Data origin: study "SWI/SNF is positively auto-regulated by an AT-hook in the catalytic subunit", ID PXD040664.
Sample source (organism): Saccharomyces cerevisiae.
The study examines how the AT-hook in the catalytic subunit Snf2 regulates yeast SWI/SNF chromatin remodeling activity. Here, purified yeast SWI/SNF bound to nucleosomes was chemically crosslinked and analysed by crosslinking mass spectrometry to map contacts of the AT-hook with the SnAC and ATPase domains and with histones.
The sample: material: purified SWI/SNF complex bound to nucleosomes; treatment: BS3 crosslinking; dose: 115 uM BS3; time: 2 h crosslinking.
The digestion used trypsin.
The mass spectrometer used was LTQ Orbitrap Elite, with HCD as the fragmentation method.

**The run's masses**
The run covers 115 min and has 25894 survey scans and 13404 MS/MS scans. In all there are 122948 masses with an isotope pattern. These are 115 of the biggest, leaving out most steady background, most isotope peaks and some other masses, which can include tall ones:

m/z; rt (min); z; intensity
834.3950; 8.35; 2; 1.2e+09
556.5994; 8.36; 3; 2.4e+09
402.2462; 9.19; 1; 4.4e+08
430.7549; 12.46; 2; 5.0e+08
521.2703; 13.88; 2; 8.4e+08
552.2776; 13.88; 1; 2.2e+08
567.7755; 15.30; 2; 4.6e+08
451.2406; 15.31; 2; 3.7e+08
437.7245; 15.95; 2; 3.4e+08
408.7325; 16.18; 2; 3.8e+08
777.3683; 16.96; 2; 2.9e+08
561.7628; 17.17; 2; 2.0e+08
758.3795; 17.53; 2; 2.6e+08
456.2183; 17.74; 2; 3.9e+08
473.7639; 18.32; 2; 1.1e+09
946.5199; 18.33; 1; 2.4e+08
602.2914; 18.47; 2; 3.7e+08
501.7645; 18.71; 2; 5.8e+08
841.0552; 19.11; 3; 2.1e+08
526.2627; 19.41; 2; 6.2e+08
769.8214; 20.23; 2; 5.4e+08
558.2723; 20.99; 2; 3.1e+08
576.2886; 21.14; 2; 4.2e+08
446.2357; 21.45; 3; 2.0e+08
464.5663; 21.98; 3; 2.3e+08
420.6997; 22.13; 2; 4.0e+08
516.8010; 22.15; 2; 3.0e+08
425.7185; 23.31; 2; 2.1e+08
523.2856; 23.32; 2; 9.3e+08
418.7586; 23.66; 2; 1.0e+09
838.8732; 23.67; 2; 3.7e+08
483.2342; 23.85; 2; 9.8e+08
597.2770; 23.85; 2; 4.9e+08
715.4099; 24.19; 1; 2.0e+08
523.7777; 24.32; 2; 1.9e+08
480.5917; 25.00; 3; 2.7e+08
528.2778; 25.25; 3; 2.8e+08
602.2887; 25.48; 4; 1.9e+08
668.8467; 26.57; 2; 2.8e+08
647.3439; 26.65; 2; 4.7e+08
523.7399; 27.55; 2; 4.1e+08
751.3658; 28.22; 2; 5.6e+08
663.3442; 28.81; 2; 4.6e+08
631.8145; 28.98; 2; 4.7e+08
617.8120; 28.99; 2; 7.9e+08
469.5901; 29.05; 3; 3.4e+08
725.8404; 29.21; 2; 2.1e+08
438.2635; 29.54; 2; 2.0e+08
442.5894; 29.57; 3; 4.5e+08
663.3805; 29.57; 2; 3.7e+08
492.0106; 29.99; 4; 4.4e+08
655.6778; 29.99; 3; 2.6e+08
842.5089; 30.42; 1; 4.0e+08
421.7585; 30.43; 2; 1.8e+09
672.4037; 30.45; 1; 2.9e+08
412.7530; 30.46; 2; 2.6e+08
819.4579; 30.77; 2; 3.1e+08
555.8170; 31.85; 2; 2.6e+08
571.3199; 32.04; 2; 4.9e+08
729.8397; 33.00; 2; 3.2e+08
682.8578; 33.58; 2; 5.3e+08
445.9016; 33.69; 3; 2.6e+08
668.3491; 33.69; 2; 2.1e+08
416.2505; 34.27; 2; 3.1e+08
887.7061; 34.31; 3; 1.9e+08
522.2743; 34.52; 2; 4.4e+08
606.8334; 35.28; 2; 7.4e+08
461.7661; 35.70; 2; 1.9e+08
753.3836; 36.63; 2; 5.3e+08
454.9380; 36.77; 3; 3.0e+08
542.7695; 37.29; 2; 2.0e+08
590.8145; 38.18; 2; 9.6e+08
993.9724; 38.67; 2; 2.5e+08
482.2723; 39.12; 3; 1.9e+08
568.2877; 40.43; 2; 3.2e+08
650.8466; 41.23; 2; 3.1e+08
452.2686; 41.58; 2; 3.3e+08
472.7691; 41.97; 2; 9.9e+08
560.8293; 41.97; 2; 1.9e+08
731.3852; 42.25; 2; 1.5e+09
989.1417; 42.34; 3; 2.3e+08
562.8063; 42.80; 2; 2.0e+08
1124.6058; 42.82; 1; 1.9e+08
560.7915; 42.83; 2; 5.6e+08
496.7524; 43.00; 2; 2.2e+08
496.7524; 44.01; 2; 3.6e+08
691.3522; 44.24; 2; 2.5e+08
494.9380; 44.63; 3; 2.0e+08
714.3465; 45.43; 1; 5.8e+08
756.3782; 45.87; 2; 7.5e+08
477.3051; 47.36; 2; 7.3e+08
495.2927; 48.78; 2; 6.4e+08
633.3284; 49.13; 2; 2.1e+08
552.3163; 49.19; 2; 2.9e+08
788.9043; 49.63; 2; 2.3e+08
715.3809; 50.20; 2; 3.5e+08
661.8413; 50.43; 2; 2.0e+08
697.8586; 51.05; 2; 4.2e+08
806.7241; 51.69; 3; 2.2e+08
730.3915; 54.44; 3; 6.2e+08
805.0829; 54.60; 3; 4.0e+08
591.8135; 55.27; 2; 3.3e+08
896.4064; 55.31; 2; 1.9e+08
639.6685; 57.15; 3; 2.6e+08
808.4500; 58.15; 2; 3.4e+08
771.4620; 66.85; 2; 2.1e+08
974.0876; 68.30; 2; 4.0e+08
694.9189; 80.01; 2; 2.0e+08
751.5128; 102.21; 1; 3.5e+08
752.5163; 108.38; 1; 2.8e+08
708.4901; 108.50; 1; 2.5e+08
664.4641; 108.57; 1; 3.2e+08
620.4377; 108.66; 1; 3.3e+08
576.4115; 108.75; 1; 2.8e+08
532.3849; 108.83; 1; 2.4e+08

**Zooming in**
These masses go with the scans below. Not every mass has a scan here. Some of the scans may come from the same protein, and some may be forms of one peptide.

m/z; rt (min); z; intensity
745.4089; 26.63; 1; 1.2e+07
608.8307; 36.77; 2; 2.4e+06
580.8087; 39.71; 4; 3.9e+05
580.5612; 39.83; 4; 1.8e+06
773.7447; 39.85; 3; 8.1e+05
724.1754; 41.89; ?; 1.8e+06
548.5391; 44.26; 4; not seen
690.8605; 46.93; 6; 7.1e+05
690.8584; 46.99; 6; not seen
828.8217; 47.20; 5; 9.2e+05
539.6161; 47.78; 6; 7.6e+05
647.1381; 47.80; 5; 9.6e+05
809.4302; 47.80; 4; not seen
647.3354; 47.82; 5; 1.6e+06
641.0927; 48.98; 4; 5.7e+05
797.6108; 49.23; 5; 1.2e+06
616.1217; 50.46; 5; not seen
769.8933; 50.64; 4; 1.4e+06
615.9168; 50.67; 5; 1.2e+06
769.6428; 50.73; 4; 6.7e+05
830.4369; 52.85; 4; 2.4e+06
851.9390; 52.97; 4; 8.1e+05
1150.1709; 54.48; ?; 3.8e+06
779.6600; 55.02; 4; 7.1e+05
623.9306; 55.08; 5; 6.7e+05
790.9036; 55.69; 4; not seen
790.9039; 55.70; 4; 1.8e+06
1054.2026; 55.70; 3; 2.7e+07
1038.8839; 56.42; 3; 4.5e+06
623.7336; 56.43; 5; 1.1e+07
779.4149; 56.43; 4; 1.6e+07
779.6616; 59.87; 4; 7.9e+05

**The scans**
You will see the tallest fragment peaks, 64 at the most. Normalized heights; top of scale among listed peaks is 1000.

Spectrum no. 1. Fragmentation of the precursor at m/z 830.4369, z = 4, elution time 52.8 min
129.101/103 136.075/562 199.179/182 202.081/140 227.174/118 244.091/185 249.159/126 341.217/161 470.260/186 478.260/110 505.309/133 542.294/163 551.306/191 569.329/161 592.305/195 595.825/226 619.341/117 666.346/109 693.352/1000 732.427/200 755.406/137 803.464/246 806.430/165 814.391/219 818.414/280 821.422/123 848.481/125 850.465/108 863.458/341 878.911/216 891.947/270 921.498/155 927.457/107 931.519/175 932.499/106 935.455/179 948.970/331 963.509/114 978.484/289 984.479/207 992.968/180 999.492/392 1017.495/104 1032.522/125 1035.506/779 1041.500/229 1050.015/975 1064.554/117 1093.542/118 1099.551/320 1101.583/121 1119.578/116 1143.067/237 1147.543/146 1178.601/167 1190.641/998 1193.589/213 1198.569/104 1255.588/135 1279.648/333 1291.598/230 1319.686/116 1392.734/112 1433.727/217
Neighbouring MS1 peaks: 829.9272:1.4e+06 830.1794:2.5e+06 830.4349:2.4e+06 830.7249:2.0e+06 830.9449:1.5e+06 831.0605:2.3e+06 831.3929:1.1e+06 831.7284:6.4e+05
Fragment matches: 136.08 Imm-Y, 244.09 int NE, 249.16 a2, 505.31 y4, 551.31 b10-H2O++, 619.34 b5, 732.43 b6, 803.46 b7, 818.41 y14++, 848.48 y7, 891.95 y15++, 931.52 b8, 948.97 y16++, 963.51 y8, 999.49 y17++, 1041.50 y18-NH3++, 1050.02 y18++, 1064.55 y9, 1099.55 y19++, 1101.58 b10-H2O, 1143.07 y20++, 1178.60 y10, 1193.59 y21++, 1279.65 y11, 1392.73 y12
Suggested sequence: YLKDVLAQTSVTTNFNEITNTDETITTKR at M+2
Probability correct: 0.98
Alternative assignments: none
Protein: SWI/SNF global transcription activator complex subunit SWP82 (SWP82, P43554)

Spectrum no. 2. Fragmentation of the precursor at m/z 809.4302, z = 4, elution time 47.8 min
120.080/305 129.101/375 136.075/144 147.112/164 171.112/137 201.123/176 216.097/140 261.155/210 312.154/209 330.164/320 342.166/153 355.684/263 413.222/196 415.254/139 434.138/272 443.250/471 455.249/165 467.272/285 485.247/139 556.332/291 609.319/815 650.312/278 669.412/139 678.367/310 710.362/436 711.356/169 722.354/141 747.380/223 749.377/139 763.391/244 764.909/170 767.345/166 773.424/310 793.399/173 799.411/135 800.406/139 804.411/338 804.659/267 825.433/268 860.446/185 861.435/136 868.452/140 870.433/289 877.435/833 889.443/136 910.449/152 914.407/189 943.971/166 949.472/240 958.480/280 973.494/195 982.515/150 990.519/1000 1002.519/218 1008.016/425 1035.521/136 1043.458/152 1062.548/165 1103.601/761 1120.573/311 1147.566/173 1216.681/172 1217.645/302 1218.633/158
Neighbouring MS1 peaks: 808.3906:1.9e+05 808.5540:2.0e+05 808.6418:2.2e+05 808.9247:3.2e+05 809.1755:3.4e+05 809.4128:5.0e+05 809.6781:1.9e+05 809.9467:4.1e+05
Fragment matches: 120.08 b2-NH3++, 129.10 y1-H2O, 136.08 Imm-Y, 147.11 y1, 261.16 y2, 413.22 b7++, 467.27 b4, 609.32 y10++, 678.37 b6, 747.38 y6, 804.41 y13++, 825.43 b7, 860.45 y7, 861.44 b15-H2O++, 868.45 y14++, 870.43 b15++, 943.97 b16++, 973.49 y16-NH3++, 1008.02 b17++, 1120.57 y9, 1147.57 y19++, 1217.65 y10
Suggested sequence: RVPNPNFLGNC[+57.0215]NIKDFKPPYIYSHVNK at M+3
Probability correct: 0.90
Alternative assignments: none
Protein: SWI/SNF global transcription activator complex subunit SWP82 (SWP82, P43554)

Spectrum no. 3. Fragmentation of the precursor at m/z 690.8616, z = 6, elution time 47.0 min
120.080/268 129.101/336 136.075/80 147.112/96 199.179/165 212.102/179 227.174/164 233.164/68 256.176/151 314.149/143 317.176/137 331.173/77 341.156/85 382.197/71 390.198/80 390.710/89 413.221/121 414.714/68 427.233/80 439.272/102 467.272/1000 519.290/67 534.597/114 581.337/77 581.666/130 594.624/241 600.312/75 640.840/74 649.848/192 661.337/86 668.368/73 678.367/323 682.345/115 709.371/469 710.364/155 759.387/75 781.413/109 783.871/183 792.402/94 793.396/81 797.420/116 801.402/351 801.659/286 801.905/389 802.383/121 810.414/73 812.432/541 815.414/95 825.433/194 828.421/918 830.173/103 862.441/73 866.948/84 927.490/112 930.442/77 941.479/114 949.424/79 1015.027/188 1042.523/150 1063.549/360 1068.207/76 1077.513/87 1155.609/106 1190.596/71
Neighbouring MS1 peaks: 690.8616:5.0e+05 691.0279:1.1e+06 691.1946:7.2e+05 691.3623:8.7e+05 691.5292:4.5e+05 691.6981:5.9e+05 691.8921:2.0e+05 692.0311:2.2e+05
Fragment matches: 120.08 b2-NH3++, 129.10 y1-H2O, 136.08 Imm-Y, 147.11 y1, 212.10 int PN, 256.18 b2, 331.17 b6-NH3++, 390.20 y4, 413.22 b7++, 414.71 y8++, 467.27 b4, 519.29 y10-H2O++, 661.34 b6-NH3, 678.37 b6, 709.37 y19+++, 810.41 y8-H2O, 825.43 b7, 828.42 y8, 927.49 y9, 1015.03 y18++, 1063.55 y19++, 1068.21 y28+++
Suggested sequence: RVPNPNFLGNC[+57.0215]NIKDFKPPYIYSHVNKVPQNVAGDK
Probability correct: 0.90
Alternative assignments: none
Protein: SWI/SNF global transcription activator complex subunit SWP82 (SWP82, P43554)

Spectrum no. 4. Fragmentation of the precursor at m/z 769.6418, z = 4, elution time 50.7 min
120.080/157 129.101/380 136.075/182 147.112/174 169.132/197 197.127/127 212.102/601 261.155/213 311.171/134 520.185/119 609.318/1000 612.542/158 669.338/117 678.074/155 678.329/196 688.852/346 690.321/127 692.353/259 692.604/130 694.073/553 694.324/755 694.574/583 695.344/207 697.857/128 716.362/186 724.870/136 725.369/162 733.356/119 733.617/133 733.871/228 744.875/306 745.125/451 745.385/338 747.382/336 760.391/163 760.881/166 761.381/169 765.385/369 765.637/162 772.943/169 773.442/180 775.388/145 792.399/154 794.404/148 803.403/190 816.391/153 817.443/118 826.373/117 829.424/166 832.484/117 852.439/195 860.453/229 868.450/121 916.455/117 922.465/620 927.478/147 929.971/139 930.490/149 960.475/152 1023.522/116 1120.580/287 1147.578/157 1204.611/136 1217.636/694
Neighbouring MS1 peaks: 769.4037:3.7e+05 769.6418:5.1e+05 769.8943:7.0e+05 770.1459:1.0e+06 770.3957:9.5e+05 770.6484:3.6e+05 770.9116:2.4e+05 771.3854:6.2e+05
Fragment matches: 120.08 Imm-F, 129.10 y1-H2O, 136.08 Imm-Y, 147.11 y1, 169.13 a2, 197.13 b2, 261.16 y2, 311.17 b3, 609.32 y10++, 669.34 b6, 744.88 y25++++, 745.13 y25++++ iso1, 747.38 y6, 765.39 y19+++, 792.40 b14++, 860.45 y7, 868.45 y14++, 922.47 y23+++, 929.97 b16++, 960.48 y24+++, 1023.52 y8, 1120.58 y9, 1147.58 y19++, 1217.64 y10
Suggested sequence: VPNPNFLGNC[+57.0215]NIKDFKPPYIYSHVNK
Probability correct: 0.99
Alternative assignments: none
Protein: SWI/SNF global transcription activator complex subunit SWP82 (SWP82, P43554)

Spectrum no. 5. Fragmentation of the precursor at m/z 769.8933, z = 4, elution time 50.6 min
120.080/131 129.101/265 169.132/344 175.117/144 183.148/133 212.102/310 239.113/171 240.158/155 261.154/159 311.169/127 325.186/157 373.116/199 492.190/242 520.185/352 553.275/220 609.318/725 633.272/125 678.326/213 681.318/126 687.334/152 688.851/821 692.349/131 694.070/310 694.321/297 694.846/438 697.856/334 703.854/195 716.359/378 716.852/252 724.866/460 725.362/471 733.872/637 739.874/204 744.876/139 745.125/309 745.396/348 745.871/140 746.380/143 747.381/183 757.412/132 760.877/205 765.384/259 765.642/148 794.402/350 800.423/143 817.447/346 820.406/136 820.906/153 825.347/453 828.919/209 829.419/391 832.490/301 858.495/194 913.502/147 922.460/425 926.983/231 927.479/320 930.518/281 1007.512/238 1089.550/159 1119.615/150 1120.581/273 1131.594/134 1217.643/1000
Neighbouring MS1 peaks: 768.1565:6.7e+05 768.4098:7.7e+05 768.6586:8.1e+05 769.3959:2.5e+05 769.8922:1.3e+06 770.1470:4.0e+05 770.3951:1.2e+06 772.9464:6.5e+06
Fragment matches: 120.08 Imm-F, 129.10 y1-H2O, 169.13 a2, 261.15 y2, 311.17 b3, 609.32 y10++, 744.88 y25++++, 745.13 y25++++ iso1, 746.38 y18+++, 747.38 y6, 765.38 y19+++, 922.46 y23+++, 1120.58 y9, 1217.64 y10
Suggested sequence: VPNPNFLGNC[+57.0215]NIKDFKPPYIYSHVNK at M+1
Probability correct: 0.55
Alternative assignments: VPNPN[+0.9840]FLGNC[+57.0215]NIKDFKPPYIYSHVNK, 0.10; VPNPNFLGN[+0.9840]C[+57.0215]NIKDFKPPYIYSHVNK, 0.10; VPNPNFLGNC[+57.0215]N[+0.9840]IKDFKPPYIYSHVNK, 0.10
Protein: SWI/SNF global transcription activator complex subunit SWP82 (SWP82, P43554)

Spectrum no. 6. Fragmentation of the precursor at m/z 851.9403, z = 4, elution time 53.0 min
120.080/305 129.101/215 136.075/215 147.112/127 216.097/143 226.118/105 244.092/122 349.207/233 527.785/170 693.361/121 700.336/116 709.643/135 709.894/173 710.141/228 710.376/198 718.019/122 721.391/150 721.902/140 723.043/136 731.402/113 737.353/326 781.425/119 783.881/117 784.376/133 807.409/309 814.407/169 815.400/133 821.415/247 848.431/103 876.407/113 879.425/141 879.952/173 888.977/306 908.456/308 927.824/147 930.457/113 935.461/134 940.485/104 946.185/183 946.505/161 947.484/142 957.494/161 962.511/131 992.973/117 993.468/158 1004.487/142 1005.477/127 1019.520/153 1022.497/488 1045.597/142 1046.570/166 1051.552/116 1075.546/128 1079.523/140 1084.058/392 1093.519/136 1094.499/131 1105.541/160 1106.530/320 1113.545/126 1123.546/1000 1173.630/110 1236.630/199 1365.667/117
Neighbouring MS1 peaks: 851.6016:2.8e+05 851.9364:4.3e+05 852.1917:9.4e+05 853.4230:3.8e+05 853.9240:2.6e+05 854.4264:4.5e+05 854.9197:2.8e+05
Fragment matches: 120.08 Imm-F, 129.10 y1-H2O, 136.08 Imm-Y, 147.11 y1, 216.10 int TN, 226.12 b2-NH3, 244.09 int NE, 349.21 y3, 721.90 b13-H2O++, 723.04 b19+++, 781.43 b14++, 807.41 y7, 888.98 b16++, 908.46 y8, 947.48 b25+++, 962.51 b17++, 1004.49 y9-H2O, 1005.48 y9-NH3, 1019.52 b18++, 1022.50 y9, 1045.60 b9, 1075.55 b19-NH3++, 1084.06 b19++, 1105.54 y10-H2O, 1106.53 y10-NH3, 1123.55 y10, 1236.63 y11, 1365.67 y12
Suggested sequence: NKYLKDVLAQTSVTTNFNEITNTDETITTK at M+2
Probability correct: 0.90
Alternative assignments: none
Protein: SWI/SNF global transcription activator complex subunit SWP82 (SWP82, P43554)

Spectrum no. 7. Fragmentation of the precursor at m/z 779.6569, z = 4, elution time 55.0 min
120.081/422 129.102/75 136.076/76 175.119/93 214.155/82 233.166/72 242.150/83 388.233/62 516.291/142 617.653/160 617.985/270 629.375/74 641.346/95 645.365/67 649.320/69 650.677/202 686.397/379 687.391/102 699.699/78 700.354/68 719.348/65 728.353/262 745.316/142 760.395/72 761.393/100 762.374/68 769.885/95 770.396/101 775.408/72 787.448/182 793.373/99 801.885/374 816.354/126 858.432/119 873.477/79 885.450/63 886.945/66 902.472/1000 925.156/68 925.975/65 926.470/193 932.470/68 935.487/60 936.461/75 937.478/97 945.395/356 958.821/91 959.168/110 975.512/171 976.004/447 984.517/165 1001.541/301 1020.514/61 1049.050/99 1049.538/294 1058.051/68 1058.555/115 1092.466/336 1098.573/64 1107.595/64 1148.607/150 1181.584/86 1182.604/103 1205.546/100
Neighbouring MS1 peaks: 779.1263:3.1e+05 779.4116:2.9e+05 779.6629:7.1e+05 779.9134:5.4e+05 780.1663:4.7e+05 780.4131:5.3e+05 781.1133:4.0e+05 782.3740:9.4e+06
Fragment matches: 120.08 Imm-F, 175.12 y1, 214.16 a2, 242.15 b2, 388.23 y3, 516.29 y4, 629.38 y5, 650.68 y17+++, 686.40 y6, 775.41 p-NH3++++, 787.45 y7, 885.45 y8-NH3, 902.47 y8, 925.16 y24+++, 925.98 b16-H2O++, 926.47 b16-NH3++, 958.82 y25+++, 975.51 y17++, 976.00 b17-NH3++, 984.52 b17++, 1001.54 y9, 1049.05 b18-H2O++, 1049.54 b18-NH3++, 1058.05 b18++, 1058.56 b18++ iso1, 1098.57 b19-H2O++, 1107.60 b19++, 1148.61 y10
Suggested sequence: QLTPNEIKELEHLHDAVFVN[+0.9840]TGLQNVR
Probability correct: 0.90
Alternative assignments: none
Protein: SWI/SNF global transcription activator complex subunit SWP82 (SWP82, P43554)

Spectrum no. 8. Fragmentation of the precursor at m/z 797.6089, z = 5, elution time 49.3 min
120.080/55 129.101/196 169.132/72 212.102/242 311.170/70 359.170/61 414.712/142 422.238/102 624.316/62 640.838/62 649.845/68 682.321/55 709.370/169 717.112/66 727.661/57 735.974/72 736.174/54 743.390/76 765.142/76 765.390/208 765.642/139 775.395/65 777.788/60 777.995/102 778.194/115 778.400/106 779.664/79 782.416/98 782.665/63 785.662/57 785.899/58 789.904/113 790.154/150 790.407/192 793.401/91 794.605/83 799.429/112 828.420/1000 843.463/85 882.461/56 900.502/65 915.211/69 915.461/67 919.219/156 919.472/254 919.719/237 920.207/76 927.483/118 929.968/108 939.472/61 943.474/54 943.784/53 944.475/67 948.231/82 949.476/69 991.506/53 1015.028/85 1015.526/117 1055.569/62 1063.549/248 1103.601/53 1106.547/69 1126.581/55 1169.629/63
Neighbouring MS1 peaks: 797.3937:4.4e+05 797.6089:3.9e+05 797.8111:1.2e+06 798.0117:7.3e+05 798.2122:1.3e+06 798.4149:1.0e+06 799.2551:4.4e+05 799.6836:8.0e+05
Against scan 3, this peptide measures about 156.12 Da lighter. Recurring here: scan 3's y8, y8++, y9, y18++, y19++ and y19+++.
Fragment matches: 120.08 Imm-F, 129.10 y1-H2O, 169.13 a2, 311.17 b3, 359.17 int PNF, 414.71 y8++, 709.37 y19+++, 765.39 b7-NH3, 782.42 b7, 828.42 y8, 927.48 y9, 929.97 b16++, 1015.03 y18++, 1015.53 y18++ iso1, 1055.57 y10, 1063.55 y19++, 1169.63 y11
Suggested sequence: VPNPNFLGNC[+57.0215]NIKDFKPPYIYSHVNKVPQNVAGDK
Probability correct: 0.60
Alternative assignments: none
Protein: SWI/SNF global transcription activator complex subunit SWP82 (SWP82, P43554), if the peptide is right

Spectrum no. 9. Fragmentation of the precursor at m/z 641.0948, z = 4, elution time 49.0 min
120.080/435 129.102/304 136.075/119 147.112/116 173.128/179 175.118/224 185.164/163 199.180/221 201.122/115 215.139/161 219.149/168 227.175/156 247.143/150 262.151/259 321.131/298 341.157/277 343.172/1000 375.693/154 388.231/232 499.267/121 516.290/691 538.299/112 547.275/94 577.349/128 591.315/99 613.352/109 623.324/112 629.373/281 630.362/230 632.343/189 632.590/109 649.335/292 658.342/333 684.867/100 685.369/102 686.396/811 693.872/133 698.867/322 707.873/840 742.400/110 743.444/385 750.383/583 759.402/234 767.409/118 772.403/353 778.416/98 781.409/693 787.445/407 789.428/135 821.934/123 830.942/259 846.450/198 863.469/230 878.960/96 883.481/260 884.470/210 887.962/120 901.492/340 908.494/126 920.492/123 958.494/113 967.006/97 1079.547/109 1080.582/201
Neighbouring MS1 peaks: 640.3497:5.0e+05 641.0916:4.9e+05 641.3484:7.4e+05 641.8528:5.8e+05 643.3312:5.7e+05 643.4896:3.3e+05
Relative to scan 7, the neutral mass is about 554.25 Da lighter. The peaks in common include scan 7's y1, y3, y4, y5, y6 and y7.
Fragment matches: 120.08 Imm-F, 175.12 y1, 215.14 a2, 219.15 int VF-CO, 247.14 int VF, 388.23 y3, 499.27 y4-NH3, 516.29 y4, 613.35 b5, 629.37 y5, 649.34 b11-H2O++, 658.34 b11++, 686.40 y6, 698.87 b12-H2O++, 707.87 b12++, 742.40 b6, 772.40 b13-H2O++, 781.41 b13++, 787.45 y7, 821.93 b14-H2O++, 830.94 b14++, 878.96 b15-H2O++, 883.48 y8-H2O, 884.47 y8-NH3, 887.96 b15++, 901.49 y8, 958.49 b17-NH3++, 967.01 b17++
Suggested sequence: EIKELEHLHDAVFVNTGLQNVR
Probability correct: 0.99
Alternative assignments: none
Protein: SWI/SNF global transcription activator complex subunit SWP82 (SWP82, P43554)

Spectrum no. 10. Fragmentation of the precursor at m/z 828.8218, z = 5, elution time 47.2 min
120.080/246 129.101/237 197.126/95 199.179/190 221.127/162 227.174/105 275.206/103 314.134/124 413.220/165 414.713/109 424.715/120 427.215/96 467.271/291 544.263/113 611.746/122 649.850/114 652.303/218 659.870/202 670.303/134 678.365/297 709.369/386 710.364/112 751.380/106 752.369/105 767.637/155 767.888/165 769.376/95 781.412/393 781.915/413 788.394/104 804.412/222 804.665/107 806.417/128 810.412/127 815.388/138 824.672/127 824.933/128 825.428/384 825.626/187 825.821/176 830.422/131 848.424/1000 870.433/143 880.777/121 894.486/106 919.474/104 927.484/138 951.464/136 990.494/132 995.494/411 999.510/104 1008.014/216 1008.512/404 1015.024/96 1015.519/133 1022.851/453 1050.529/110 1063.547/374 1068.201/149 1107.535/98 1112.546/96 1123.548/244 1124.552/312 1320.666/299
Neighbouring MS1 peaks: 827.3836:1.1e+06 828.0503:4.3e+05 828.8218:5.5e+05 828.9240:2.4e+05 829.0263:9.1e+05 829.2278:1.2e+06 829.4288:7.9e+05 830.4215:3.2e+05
The same neutral mass as scan 3, at another charge and at about the same time. Recurring here: that scan's b7, b7++, y8++, y9, y18++, y19++, y19+++ and y28+++.
Fragment matches: 120.08 b2-NH3++, 129.10 y1-H2O, 413.22 b7++, 414.71 y8++, 467.27 b4, 678.37 b6, 709.37 y19+++, 804.41 b14-NH3++, 810.41 y8-H2O, 825.43 b7, 870.43 b15++, 927.48 y9, 1008.01 b17++, 1008.51 b17++ iso1, 1015.02 y18++, 1015.52 y18++ iso1, 1063.55 y19++, 1068.20 y28+++
Suggested sequence: RVPNPNFLGNC[+57.0215]NIKDFKPPYIYSHVNKVPQNVAGDK
Probability correct: 0.90
Alternative assignments: none
Protein: SWI/SNF global transcription activator complex subunit SWP82 (SWP82, P43554)

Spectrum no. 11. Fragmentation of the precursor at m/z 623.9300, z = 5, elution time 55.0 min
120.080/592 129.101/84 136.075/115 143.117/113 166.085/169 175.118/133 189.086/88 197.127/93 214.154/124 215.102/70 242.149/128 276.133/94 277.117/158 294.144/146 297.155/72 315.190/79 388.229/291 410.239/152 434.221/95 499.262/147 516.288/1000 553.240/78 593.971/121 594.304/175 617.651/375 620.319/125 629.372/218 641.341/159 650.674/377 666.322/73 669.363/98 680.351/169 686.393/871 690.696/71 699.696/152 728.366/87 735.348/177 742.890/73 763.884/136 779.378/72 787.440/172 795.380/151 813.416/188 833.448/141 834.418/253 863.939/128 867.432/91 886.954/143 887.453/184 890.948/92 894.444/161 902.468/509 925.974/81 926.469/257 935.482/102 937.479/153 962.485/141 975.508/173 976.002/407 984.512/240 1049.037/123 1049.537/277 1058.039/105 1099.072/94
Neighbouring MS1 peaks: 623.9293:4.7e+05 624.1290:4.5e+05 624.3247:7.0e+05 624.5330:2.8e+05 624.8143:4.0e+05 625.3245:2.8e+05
Same neutral mass as scan 7, in a different charge state and at about the same time. The peaks in common include that scan's b18++, y1, y3, y4, y5, y6, y7 and y8.
Fragment matches: 120.08 Imm-F, 175.12 y1, 214.15 a2, 215.10 int VN[+0.9840], 242.15 b2, 315.19 y5++, 388.23 y3, 499.26 y4-NH3, 516.29 y4, 629.37 y5, 669.36 y6-NH3, 686.39 y6, 787.44 y7, 890.95 b15-NH3++, 902.47 y8, 925.97 b16-H2O++, 926.47 b16-NH3++, 976.00 b17-NH3++, 984.51 b17++, 1049.04 b18-H2O++, 1049.54 b18-NH3++, 1058.04 b18++, 1099.07 b19-NH3++
Suggested sequence: QLTPNEIKELEHLHDAVFVN[+0.9840]TGLQNVR
Probability correct: 0.90
Alternative assignments: none
Protein: SWI/SNF global transcription activator complex subunit SWP82 (SWP82, P43554)

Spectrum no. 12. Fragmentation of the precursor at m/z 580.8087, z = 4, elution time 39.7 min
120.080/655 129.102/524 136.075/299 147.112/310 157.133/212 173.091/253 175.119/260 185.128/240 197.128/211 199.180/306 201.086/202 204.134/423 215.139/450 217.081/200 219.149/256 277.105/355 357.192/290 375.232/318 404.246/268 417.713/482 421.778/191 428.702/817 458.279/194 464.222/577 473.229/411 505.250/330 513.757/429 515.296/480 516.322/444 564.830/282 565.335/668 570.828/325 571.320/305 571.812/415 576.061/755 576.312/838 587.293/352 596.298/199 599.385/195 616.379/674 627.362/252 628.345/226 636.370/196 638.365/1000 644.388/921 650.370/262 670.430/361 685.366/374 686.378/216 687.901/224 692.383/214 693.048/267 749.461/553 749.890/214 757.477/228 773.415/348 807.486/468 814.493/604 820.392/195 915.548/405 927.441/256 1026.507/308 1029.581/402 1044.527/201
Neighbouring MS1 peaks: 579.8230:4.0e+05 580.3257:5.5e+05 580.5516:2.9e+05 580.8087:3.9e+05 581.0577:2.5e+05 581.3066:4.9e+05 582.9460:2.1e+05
Fragment matches: 120.08 Imm-F, 129.10 y1-H2O, 147.11 y1, 215.14 a2, 428.70 b7-H2O++, 458.28 y8++, 464.22 b8-H2O++, 473.23 b8++, 513.76 b9-H2O++, 515.30 y9++, 516.32 y4, 564.83 y10++, 565.34 y10++ iso1, 576.06 p-H2O++++, 576.31 p-NH3++++, 587.29 b10-H2O++, 596.30 b10++, 627.36 y5-NH3, 638.37 y11++, 644.39 y5, 687.90 y12++, 693.05 y18+++, 757.48 y6, 814.49 y7, 915.55 y8, 927.44 b8-H2O, 1026.51 b9-H2O, 1029.58 y9, 1044.53 b9
Suggested sequence: ELEHLHDAVFVNTGLQNVRK at M+1
Probability correct: 0.99
Alternative assignments: none
Protein: SWI/SNF global transcription activator complex subunit SWP82 (SWP82, P43554)

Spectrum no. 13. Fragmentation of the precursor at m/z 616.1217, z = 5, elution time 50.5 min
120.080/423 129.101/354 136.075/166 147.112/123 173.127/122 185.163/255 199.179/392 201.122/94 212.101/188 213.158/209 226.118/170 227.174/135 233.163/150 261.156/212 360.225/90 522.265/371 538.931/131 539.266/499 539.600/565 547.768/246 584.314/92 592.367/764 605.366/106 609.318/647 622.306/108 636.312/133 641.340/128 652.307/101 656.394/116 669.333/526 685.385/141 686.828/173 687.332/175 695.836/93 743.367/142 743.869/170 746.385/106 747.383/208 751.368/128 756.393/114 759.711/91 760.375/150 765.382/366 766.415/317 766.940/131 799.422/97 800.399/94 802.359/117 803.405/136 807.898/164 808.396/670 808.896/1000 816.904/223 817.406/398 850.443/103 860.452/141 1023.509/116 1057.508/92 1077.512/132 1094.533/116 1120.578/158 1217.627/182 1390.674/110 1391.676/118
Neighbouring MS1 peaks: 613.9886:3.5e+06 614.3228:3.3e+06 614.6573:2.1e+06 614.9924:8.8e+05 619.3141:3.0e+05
Fragment matches: 120.08 Imm-F, 129.10 y1-H2O, 136.08 Imm-Y, 147.11 y1, 261.16 y2, 360.23 y3, 522.27 b5, 584.31 y5, 609.32 y10++, 641.34 a6, 652.31 b6-NH3, 669.33 b6, 746.39 y18+++, 747.38 y6, 765.38 y19+++, 860.45 y7, 1023.51 y8, 1120.58 y9, 1217.63 y10
Suggested sequence: VPNPNFLGNC[+57.0215]NIKDFKPPYIYSHVNK at M+1
Probability correct: 0.85
Alternative assignments: VPNPNFLGN[+0.9840]C[+57.0215]NIKDFKPPYIYSHVNK, 0.05; VPNPNFLGNC[+57.0215]N[+0.9840]IKDFKPPYIYSHVNK, 0.05
Protein: SWI/SNF global transcription activator complex subunit SWP82 (SWP82, P43554)

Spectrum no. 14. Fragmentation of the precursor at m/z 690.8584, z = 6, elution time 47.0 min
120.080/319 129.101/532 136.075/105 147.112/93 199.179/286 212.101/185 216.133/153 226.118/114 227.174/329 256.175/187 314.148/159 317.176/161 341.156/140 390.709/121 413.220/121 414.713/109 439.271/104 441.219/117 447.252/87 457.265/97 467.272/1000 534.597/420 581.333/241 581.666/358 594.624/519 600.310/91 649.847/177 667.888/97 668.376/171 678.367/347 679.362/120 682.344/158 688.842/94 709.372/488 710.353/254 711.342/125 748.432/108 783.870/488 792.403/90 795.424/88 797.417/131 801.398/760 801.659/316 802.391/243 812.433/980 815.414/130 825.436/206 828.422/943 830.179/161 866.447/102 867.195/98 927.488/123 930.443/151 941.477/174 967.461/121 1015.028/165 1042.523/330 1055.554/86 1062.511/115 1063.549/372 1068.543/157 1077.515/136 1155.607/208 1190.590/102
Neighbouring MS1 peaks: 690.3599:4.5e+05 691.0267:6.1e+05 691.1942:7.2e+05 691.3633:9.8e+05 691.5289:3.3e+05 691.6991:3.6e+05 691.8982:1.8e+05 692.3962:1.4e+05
The same precursor as scan 3 and at about the same time. The peaks in common include that scan's b7++, y1, y8, y8++, y9, y18++, y19++ and y19+++.
Fragment matches: 120.08 b2-NH3++, 129.10 y1-H2O, 136.08 Imm-Y, 147.11 y1, 256.18 b2, 413.22 b7++, 414.71 y8++, 467.27 b4, 678.37 b6, 709.37 y19+++, 825.44 b7, 828.42 y8, 927.49 y9, 1015.03 y18++, 1063.55 y19++
Suggested sequence: RVPNPNFLGNC[+57.0215]NIKDFKPPYIYSHVNKVPQNVAGDK
Probability correct: 0.90
Alternative assignments: none
Protein: SWI/SNF global transcription activator complex subunit SWP82 (SWP82, P43554)

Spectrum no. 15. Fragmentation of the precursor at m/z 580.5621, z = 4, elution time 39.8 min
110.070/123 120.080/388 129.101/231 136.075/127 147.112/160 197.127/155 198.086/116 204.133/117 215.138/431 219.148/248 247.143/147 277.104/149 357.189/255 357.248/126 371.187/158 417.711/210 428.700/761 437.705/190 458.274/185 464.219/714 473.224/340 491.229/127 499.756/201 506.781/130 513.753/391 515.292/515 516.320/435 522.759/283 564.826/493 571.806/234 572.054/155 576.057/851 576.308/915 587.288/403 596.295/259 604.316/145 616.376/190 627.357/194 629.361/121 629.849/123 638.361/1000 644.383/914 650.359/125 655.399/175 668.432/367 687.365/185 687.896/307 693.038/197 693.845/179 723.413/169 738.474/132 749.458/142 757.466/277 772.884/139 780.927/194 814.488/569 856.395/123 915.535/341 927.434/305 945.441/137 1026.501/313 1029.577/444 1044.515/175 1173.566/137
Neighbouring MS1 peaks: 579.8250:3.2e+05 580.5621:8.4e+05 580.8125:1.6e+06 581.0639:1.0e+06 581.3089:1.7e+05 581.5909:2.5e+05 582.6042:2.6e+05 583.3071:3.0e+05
Fragment matches: 110.07 Imm-H, 120.08 Imm-F, 129.10 y1-H2O, 147.11 y1, 215.14 a2, 219.15 int VF-CO, 247.14 int VF, 371.19 b6-H2O++, 428.70 b7-H2O++, 437.71 b7++, 458.27 y8++, 464.22 b8-H2O++, 473.22 b8++, 491.23 b4-H2O, 506.78 y9-NH3++, 513.75 b9-H2O++, 515.29 y9++, 516.32 y4, 522.76 b9++, 564.83 y10++, 576.06 p-H2O++++, 576.31 p-NH3++++, 587.29 b10-H2O++, 596.30 b10++, 627.36 y5-NH3, 629.36 y11-H2O++, 629.85 y11-NH3++, 638.36 y11++, 644.38 y5, 687.90 y12++, 693.04 y18+++, 693.85 b12-H2O++, 723.41 y13++, 757.47 y6, 772.88 b14-H2O++, 780.93 y14++, 814.49 y7, 856.40 b7-H2O, 915.54 y8, 927.43 b8-H2O, 945.44 b8, 1026.50 b9-H2O, 1029.58 y9, 1044.52 b9, 1173.57 b10-H2O
Suggested sequence: ELEHLHDAVFVNTGLQNVRK
Probability correct: 0.99
Alternative assignments: none
Protein: SWI/SNF global transcription activator complex subunit SWP82 (SWP82, P43554)

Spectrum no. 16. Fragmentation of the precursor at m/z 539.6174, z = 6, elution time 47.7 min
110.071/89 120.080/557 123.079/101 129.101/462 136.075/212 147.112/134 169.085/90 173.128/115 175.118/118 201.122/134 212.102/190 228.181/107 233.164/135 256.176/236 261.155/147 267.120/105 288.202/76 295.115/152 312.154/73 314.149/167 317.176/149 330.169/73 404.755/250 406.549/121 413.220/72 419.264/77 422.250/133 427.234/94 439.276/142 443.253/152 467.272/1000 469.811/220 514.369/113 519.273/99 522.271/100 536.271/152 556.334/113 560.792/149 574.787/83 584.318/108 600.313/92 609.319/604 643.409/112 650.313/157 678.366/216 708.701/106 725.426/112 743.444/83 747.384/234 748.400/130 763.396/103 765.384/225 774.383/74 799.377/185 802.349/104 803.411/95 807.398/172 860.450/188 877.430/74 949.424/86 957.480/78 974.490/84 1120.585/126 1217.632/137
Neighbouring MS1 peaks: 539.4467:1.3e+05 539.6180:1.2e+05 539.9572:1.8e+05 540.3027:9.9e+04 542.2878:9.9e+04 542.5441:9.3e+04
Fragment matches: 110.07 Imm-H, 120.08 b2-NH3++, 129.10 y1-H2O, 136.08 Imm-Y, 147.11 y1, 212.10 int PN, 228.18 a2, 256.18 b2, 261.16 y2, 406.55 y10+++, 413.22 b7++, 439.28 a4, 467.27 b4, 560.79 y9++, 584.32 y5, 600.31 y10-H2O++, 609.32 y10++, 678.37 b6, 747.38 y6, 765.38 y19+++, 860.45 y7, 1120.59 y9, 1217.63 y10
Suggested sequence: RVPNPNFLGNC[+57.0215]NIKDFKPPYIYSHVNK at M+1
Probability correct: 0.80
Alternative assignments: RVPNPNFLGN[+0.9840]C[+57.0215]NIKDFKPPYIYSHVNK, 0.05; RVPNPNFLGNC[+57.0215]N[+0.9840]IKDFKPPYIYSHVNK, 0.05
Protein: SWI/SNF global transcription activator complex subunit SWP82 (SWP82, P43554)

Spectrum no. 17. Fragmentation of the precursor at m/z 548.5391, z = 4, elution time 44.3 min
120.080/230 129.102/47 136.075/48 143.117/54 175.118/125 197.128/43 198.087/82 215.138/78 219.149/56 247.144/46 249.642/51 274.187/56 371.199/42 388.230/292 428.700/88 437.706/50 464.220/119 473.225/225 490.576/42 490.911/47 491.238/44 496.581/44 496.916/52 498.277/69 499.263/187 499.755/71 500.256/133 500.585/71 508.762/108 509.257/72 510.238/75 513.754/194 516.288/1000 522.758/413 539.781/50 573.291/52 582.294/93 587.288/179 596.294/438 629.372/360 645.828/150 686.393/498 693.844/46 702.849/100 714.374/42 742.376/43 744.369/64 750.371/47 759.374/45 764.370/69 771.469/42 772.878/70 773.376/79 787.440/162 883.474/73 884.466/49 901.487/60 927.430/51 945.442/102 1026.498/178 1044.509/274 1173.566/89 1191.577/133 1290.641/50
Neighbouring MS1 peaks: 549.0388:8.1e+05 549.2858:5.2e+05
Relative to scan 15, the neutral mass is about 128.09 Da lighter. Shared peaks include scan 15's b7++, b8, b8++, b9, b9++ and b10++. Moved by the same mass: scan 15's y4 to 388.23 (y3 here), y5 to 516.29 (y4 here), y6 to 629.37 (y5 here), y7 to 686.39 (y6 here), y8 to 787.44 (y7 here).
Fragment matches: 120.08 Imm-F, 175.12 y1, 215.14 a2, 219.15 int VF-CO, 247.14 int VF, 274.19 y2, 388.23 y3, 428.70 b7-H2O++, 437.71 b7++, 464.22 b8-H2O++, 473.23 b8++, 498.28 y4-H2O, 499.26 y4-NH3, 513.75 b9-H2O++, 516.29 y4, 522.76 b9++, 587.29 b10-H2O++, 596.29 b10++, 629.37 y5, 645.83 b11++, 686.39 y6, 693.84 b12-H2O++, 702.85 b12++, 744.37 b13-H2O++, 759.37 b6, 772.88 b14-H2O++, 773.38 b14-NH3++, 787.44 y7, 883.47 y8-H2O, 901.49 y8, 927.43 b8-H2O, 945.44 b8, 1026.50 b9-H2O, 1044.51 b9, 1173.57 b10-H2O, 1191.58 b10, 1290.64 b11
Suggested sequence: ELEHLHDAVFVNTGLQNVR
Probability correct: 0.99
Alternative assignments: none
Protein: SWI/SNF global transcription activator complex subunit SWP82 (SWP82, P43554)

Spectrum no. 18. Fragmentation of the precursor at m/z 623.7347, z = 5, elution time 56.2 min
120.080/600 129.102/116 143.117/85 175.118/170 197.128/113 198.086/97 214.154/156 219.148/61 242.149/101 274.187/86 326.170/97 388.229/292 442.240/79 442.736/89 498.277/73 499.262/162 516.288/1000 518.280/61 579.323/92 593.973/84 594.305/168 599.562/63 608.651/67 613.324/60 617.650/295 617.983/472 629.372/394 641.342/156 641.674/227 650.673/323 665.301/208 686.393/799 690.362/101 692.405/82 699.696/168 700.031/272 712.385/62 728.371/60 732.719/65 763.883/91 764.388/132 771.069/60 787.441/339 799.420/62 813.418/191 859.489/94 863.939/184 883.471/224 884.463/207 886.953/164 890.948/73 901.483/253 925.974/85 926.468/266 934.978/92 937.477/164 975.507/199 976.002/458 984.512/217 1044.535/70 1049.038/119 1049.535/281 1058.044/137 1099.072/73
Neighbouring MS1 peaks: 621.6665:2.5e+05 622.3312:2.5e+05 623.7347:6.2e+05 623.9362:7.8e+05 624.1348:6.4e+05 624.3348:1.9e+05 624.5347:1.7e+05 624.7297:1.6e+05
Against scan 7, this peptide measures about 0.96 Da lighter. The peaks in common include scan 7's b17++, b18++, y1, y3, y4, y5, y6 and y7.
Fragment matches: 120.08 Imm-F, 175.12 y1, 214.15 a2, 242.15 b2, 274.19 y2, 326.17 b3-NH3, 388.23 y3, 442.24 y8-H2O++, 442.74 y8-NH3++, 498.28 y4-H2O, 499.26 y4-NH3, 516.29 y4, 518.28 b9-H2O++, 629.37 y5, 686.39 y6, 787.44 y7, 883.47 y8-H2O, 884.46 y8-NH3, 890.95 b15-NH3++, 901.48 y8, 925.97 b16-H2O++, 926.47 b16-NH3++, 934.98 b16++, 975.51 b17-H2O++, 976.00 b17-NH3++, 984.51 b17++, 1049.04 b18-H2O++, 1049.54 b18-NH3++, 1058.04 b18++, 1099.07 b19-NH3++
Suggested sequence: QLTPNEIKELEHLHDAVFVNTGLQNVR
Probability correct: 0.90
Alternative assignments: none
Protein: SWI/SNF global transcription activator complex subunit SWP82 (SWP82, P43554)

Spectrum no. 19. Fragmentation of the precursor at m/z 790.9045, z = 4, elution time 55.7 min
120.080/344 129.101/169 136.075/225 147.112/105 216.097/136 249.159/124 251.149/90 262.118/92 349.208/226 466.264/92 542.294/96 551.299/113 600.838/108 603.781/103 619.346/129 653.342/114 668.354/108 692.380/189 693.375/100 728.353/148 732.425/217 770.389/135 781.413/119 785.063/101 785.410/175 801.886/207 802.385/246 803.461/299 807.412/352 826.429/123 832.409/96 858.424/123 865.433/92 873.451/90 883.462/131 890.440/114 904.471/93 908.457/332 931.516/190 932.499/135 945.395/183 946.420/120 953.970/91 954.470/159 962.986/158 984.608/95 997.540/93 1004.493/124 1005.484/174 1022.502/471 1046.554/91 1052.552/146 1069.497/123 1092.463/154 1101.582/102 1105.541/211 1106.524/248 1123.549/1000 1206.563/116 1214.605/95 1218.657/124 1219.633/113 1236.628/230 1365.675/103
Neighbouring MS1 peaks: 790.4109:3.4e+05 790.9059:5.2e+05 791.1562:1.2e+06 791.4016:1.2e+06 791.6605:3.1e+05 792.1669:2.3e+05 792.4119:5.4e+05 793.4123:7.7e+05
Fragment matches: 120.08 Imm-F, 129.10 y1-H2O, 136.08 Imm-Y, 147.11 y1, 216.10 int TN, 249.16 a2, 262.12 int NF, 349.21 y3, 466.26 b8++, 551.30 b10-H2O++, 600.84 b11-H2O++, 619.35 b5, 692.38 y6, 732.43 b6, 803.46 b7, 807.41 y7, 890.44 y8-H2O, 908.46 y8, 931.52 b8, 953.97 b17-H2O++, 954.47 b17-NH3++, 962.99 b17++, 1004.49 y9-H2O, 1005.48 y9-NH3, 1022.50 y9, 1101.58 b10-H2O, 1105.54 y10-H2O, 1106.52 y10-NH3, 1123.55 y10, 1206.56 y22-NH3++, 1218.66 b11, 1236.63 y11, 1365.68 y12
Suggested sequence: YLKDVLAQTSVTTNFNEITNTDETITTK
Probability correct: 0.99
Alternative assignments: none
Protein: SWI/SNF global transcription activator complex subunit SWP82 (SWP82, P43554)

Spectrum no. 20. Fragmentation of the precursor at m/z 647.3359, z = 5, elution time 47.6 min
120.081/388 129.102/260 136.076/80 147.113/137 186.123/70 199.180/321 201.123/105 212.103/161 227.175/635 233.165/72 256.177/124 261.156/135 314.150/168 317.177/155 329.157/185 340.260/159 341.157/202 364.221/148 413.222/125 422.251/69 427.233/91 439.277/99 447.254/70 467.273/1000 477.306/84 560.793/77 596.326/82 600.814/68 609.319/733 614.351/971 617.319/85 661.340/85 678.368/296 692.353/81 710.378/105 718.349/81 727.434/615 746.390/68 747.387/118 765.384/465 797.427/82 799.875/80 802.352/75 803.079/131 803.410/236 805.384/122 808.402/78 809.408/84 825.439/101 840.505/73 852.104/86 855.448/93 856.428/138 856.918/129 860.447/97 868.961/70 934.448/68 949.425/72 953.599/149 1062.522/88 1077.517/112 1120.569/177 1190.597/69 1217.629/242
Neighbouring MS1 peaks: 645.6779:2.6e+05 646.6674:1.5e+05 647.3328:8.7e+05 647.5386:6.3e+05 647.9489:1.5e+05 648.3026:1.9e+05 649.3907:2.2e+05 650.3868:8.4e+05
Fragment matches: 120.08 b2-NH3++, 129.10 y1-H2O, 136.08 Imm-Y, 147.11 y1, 212.10 int PN, 256.18 b2, 261.16 y2, 413.22 b7++, 439.28 a4, 467.27 b4, 560.79 y9++, 609.32 y10++, 661.34 b6-NH3, 678.37 b6, 765.38 y19+++, 803.08 y20+++, 803.41 y20+++ iso1, 825.44 b7, 852.10 y21+++, 1120.57 y9, 1217.63 y10
Suggested sequence: RVPNPNFLGNC[+57.0215]NIKDFKPPYIYSHVNK at M+1
Probability correct: 0.45
Alternative assignments: RVPNPNFLGNC[+57.0215]N[+0.9840]IKDFKPPYIYSHVNK, 0.25; RVPNPNFLGN[+0.9840]C[+57.0215]NIKDFKPPYIYSHVNK, 0.15
Protein: SWI/SNF global transcription activator complex subunit SWP82 (SWP82, P43554)

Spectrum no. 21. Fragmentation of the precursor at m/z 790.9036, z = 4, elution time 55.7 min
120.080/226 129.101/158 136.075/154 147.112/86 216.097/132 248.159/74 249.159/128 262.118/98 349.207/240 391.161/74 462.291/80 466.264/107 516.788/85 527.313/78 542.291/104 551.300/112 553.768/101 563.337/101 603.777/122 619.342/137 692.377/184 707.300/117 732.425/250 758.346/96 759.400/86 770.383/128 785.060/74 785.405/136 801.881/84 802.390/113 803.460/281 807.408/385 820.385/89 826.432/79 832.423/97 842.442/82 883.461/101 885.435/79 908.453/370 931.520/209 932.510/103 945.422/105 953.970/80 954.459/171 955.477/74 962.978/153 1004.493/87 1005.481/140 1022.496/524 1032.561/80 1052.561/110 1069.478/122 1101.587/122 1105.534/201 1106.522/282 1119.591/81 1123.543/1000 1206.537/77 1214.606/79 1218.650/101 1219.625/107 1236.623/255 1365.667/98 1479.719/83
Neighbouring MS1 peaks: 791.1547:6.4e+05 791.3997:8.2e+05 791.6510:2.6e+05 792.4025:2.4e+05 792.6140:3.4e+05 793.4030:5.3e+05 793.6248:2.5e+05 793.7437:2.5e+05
Same precursor as scan 19 and at about the same time. Shared peaks include that scan's y3, y6, y7, y8, y9, y10, y11 and y12.
Fragment matches: 120.08 Imm-F, 129.10 y1-H2O, 136.08 Imm-Y, 147.11 y1, 216.10 int TN, 248.16 y2, 249.16 a2, 262.12 int NF, 349.21 y3, 391.16 int FNE, 462.29 y4, 466.26 b8++, 516.79 b9++, 551.30 b10-H2O++, 563.34 y5, 619.34 b5, 692.38 y6, 732.43 b6, 803.46 b7, 807.41 y7, 908.45 y8, 931.52 b8, 953.97 b17-H2O++, 962.98 b17++, 1004.49 y9-H2O, 1022.50 y9, 1032.56 b9, 1101.59 b10-H2O, 1105.53 y10-H2O, 1106.52 y10-NH3, 1119.59 b10, 1123.54 y10, 1236.62 y11, 1365.67 y12, 1479.72 y13
Suggested sequence: YLKDVLAQTSVTTNFNEITNTDETITTK
Probability correct: 0.99
Alternative assignments: none
Protein: SWI/SNF global transcription activator complex subunit SWP82 (SWP82, P43554)

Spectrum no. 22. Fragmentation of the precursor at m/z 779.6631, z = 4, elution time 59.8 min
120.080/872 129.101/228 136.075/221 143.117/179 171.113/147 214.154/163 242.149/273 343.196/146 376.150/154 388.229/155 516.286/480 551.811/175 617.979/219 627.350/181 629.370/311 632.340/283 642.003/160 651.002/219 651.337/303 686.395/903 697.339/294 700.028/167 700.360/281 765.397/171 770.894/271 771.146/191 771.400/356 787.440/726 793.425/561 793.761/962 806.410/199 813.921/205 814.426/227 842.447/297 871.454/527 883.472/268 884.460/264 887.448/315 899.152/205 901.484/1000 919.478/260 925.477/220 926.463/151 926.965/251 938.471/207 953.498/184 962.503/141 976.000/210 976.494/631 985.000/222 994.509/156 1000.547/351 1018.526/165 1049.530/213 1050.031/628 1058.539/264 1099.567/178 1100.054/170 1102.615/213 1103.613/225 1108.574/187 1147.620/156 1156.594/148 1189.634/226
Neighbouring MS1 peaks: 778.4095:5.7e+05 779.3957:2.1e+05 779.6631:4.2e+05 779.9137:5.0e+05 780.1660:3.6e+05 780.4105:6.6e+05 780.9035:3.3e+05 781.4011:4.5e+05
The same neutral mass as scan 11, at another charge, but 5 min later. A modification may sit on another residue here, which would move the fragments between the two sites. Recurring here: scan 11's b2, y3, y4, y5, y6 and y7.
Fragment matches: 120.08 Imm-F, 143.12 int AV-CO, 171.11 int AV, 214.15 a2, 242.15 b2, 343.20 b3, 388.23 y3, 516.29 y4, 629.37 y5, 686.40 y6, 765.40 b13-NH3++, 787.44 y7, 883.47 y8-H2O, 884.46 y8-NH3, 901.48 y8, 926.46 b16-H2O++, 926.97 b16-H2O++ iso1, 976.00 b17-H2O++, 976.49 b17-NH3++, 985.00 b17++, 1000.55 y9, 1049.53 b18-H2O++, 1050.03 b18-NH3++, 1058.54 b18++, 1099.57 b19-NH3++, 1147.62 y10
Suggested sequence: QLTPN[+0.9840]EIKELEHLHDAVFVNTGLQNVR
Probability correct: 0.60
Alternative assignments: QLTPNEIKELEHLHDAVFVNTGLQNVR at M+1, 0.05
Protein: SWI/SNF global transcription activator complex subunit SWP82 (SWP82, P43554), if the peptide is right

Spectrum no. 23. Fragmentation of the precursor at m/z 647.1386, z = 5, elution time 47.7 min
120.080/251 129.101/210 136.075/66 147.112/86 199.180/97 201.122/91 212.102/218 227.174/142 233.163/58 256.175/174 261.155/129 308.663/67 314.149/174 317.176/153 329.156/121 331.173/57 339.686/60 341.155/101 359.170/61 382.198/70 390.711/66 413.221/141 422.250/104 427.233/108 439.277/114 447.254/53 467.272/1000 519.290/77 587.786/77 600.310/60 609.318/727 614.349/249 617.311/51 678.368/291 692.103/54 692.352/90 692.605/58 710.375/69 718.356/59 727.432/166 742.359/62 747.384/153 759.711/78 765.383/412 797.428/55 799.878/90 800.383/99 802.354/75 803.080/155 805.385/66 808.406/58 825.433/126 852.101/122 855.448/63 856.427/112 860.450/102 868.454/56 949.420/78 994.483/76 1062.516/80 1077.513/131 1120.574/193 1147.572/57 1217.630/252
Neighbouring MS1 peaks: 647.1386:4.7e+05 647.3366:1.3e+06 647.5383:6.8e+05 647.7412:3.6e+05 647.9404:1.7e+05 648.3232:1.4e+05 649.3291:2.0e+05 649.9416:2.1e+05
Relative to scan 4, the neutral mass is about 156.12 Da heavier. The peaks in common include scan 4's y2, y6, y9, y10, y10++, y14++, y19++ and y19+++.
Fragment matches: 120.08 b2-NH3++, 129.10 y1-H2O, 136.08 Imm-Y, 147.11 y1, 212.10 int PN, 256.18 b2, 261.16 y2, 331.17 b6-NH3++, 339.69 b6++, 359.17 int PNF, 413.22 b7++, 439.28 a4, 467.27 b4, 519.29 int KDFK, 600.31 y10-H2O++, 609.32 y10++, 678.37 b6, 747.38 y6, 765.38 y19+++, 803.08 y20+++, 808.41 b7-NH3, 825.43 b7, 852.10 y21+++, 868.45 y14++, 1120.57 y9, 1147.57 y19++, 1217.63 y10
Suggested sequence: RVPNPNFLGNC[+57.0215]NIKDFKPPYIYSHVNK
Probability correct: 0.90
Alternative assignments: none
Protein: SWI/SNF global transcription activator complex subunit SWP82 (SWP82, P43554)

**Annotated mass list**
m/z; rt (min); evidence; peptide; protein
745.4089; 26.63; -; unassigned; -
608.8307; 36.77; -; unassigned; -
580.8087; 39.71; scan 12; ELEHLHDAVFVNTGLQNVRK at M+1; SWP82
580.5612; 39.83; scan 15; ELEHLHDAVFVNTGLQNVRK; SWP82
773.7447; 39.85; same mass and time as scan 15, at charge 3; ELEHLHDAVFVNTGLQNVRK; SWP82
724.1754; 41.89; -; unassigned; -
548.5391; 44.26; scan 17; ELEHLHDAVFVNTGLQNVR; SWP82
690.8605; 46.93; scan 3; RVPNPNFLGNC[+57.0215]NIKDFKPPYIYSHVNKVPQNVAGDK; SWP82
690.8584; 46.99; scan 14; RVPNPNFLGNC[+57.0215]NIKDFKPPYIYSHVNKVPQNVAGDK; SWP82
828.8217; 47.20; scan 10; RVPNPNFLGNC[+57.0215]NIKDFKPPYIYSHVNKVPQNVAGDK; SWP82
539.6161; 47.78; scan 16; RVPNPNFLGNC[+57.0215]NIKDFKPPYIYSHVNK at M+1 (uncertain); SWP82
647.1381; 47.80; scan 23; RVPNPNFLGNC[+57.0215]NIKDFKPPYIYSHVNK; SWP82
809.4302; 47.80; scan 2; RVPNPNFLGNC[+57.0215]NIKDFKPPYIYSHVNK at M+3; SWP82
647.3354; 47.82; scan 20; RVPNPNFLGNC[+57.0215]NIKDFKPPYIYSHVNK at M+1 (uncertain); SWP82
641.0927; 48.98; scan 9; EIKELEHLHDAVFVNTGLQNVR; SWP82
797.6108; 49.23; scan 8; VPNPNFLGNC[+57.0215]NIKDFKPPYIYSHVNKVPQNVAGDK (uncertain); SWP82, if the peptide is right
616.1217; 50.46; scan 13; VPNPNFLGNC[+57.0215]NIKDFKPPYIYSHVNK at M+1; SWP82
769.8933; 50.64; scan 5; VPNPNFLGNC[+57.0215]NIKDFKPPYIYSHVNK at M+1 (uncertain); SWP82
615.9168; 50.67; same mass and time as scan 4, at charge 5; VPNPNFLGNC[+57.0215]NIKDFKPPYIYSHVNK; SWP82
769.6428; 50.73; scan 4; VPNPNFLGNC[+57.0215]NIKDFKPPYIYSHVNK; SWP82
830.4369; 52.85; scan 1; YLKDVLAQTSVTTNFNEITNTDETITTKR at M+2; SWP82
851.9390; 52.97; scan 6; NKYLKDVLAQTSVTTNFNEITNTDETITTK at M+2; SWP82
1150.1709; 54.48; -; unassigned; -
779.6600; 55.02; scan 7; QLTPNEIKELEHLHDAVFVN[+0.9840]TGLQNVR; SWP82
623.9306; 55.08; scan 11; QLTPNEIKELEHLHDAVFVN[+0.9840]TGLQNVR; SWP82
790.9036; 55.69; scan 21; YLKDVLAQTSVTTNFNEITNTDETITTK; SWP82
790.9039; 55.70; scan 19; YLKDVLAQTSVTTNFNEITNTDETITTK; SWP82
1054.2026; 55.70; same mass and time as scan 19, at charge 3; YLKDVLAQTSVTTNFNEITNTDETITTK; SWP82
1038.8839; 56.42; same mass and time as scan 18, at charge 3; QLTPNEIKELEHLHDAVFVNTGLQNVR; SWP82
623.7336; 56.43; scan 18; QLTPNEIKELEHLHDAVFVNTGLQNVR; SWP82
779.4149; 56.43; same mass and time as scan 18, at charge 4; QLTPNEIKELEHLHDAVFVNTGLQNVR; SWP82
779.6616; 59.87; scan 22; QLTPN[+0.9840]EIKELEHLHDAVFVNTGLQNVR (uncertain); SWP82, if the peptide is right

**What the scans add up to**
- Scans 1, 2, 3, 4, 5, 6, 7, 9, 10, 11, 12, 13, 14, 15, 16, 17, 18, 19, 20, 21 and 23: 10 peptides of SWI/SNF global transcription activator complex subunit SWP82 (SWP82, P43554). These scans cover residues 460-487 and 517-582 of its 623 residues. Scans 8 and 22 may belong here too.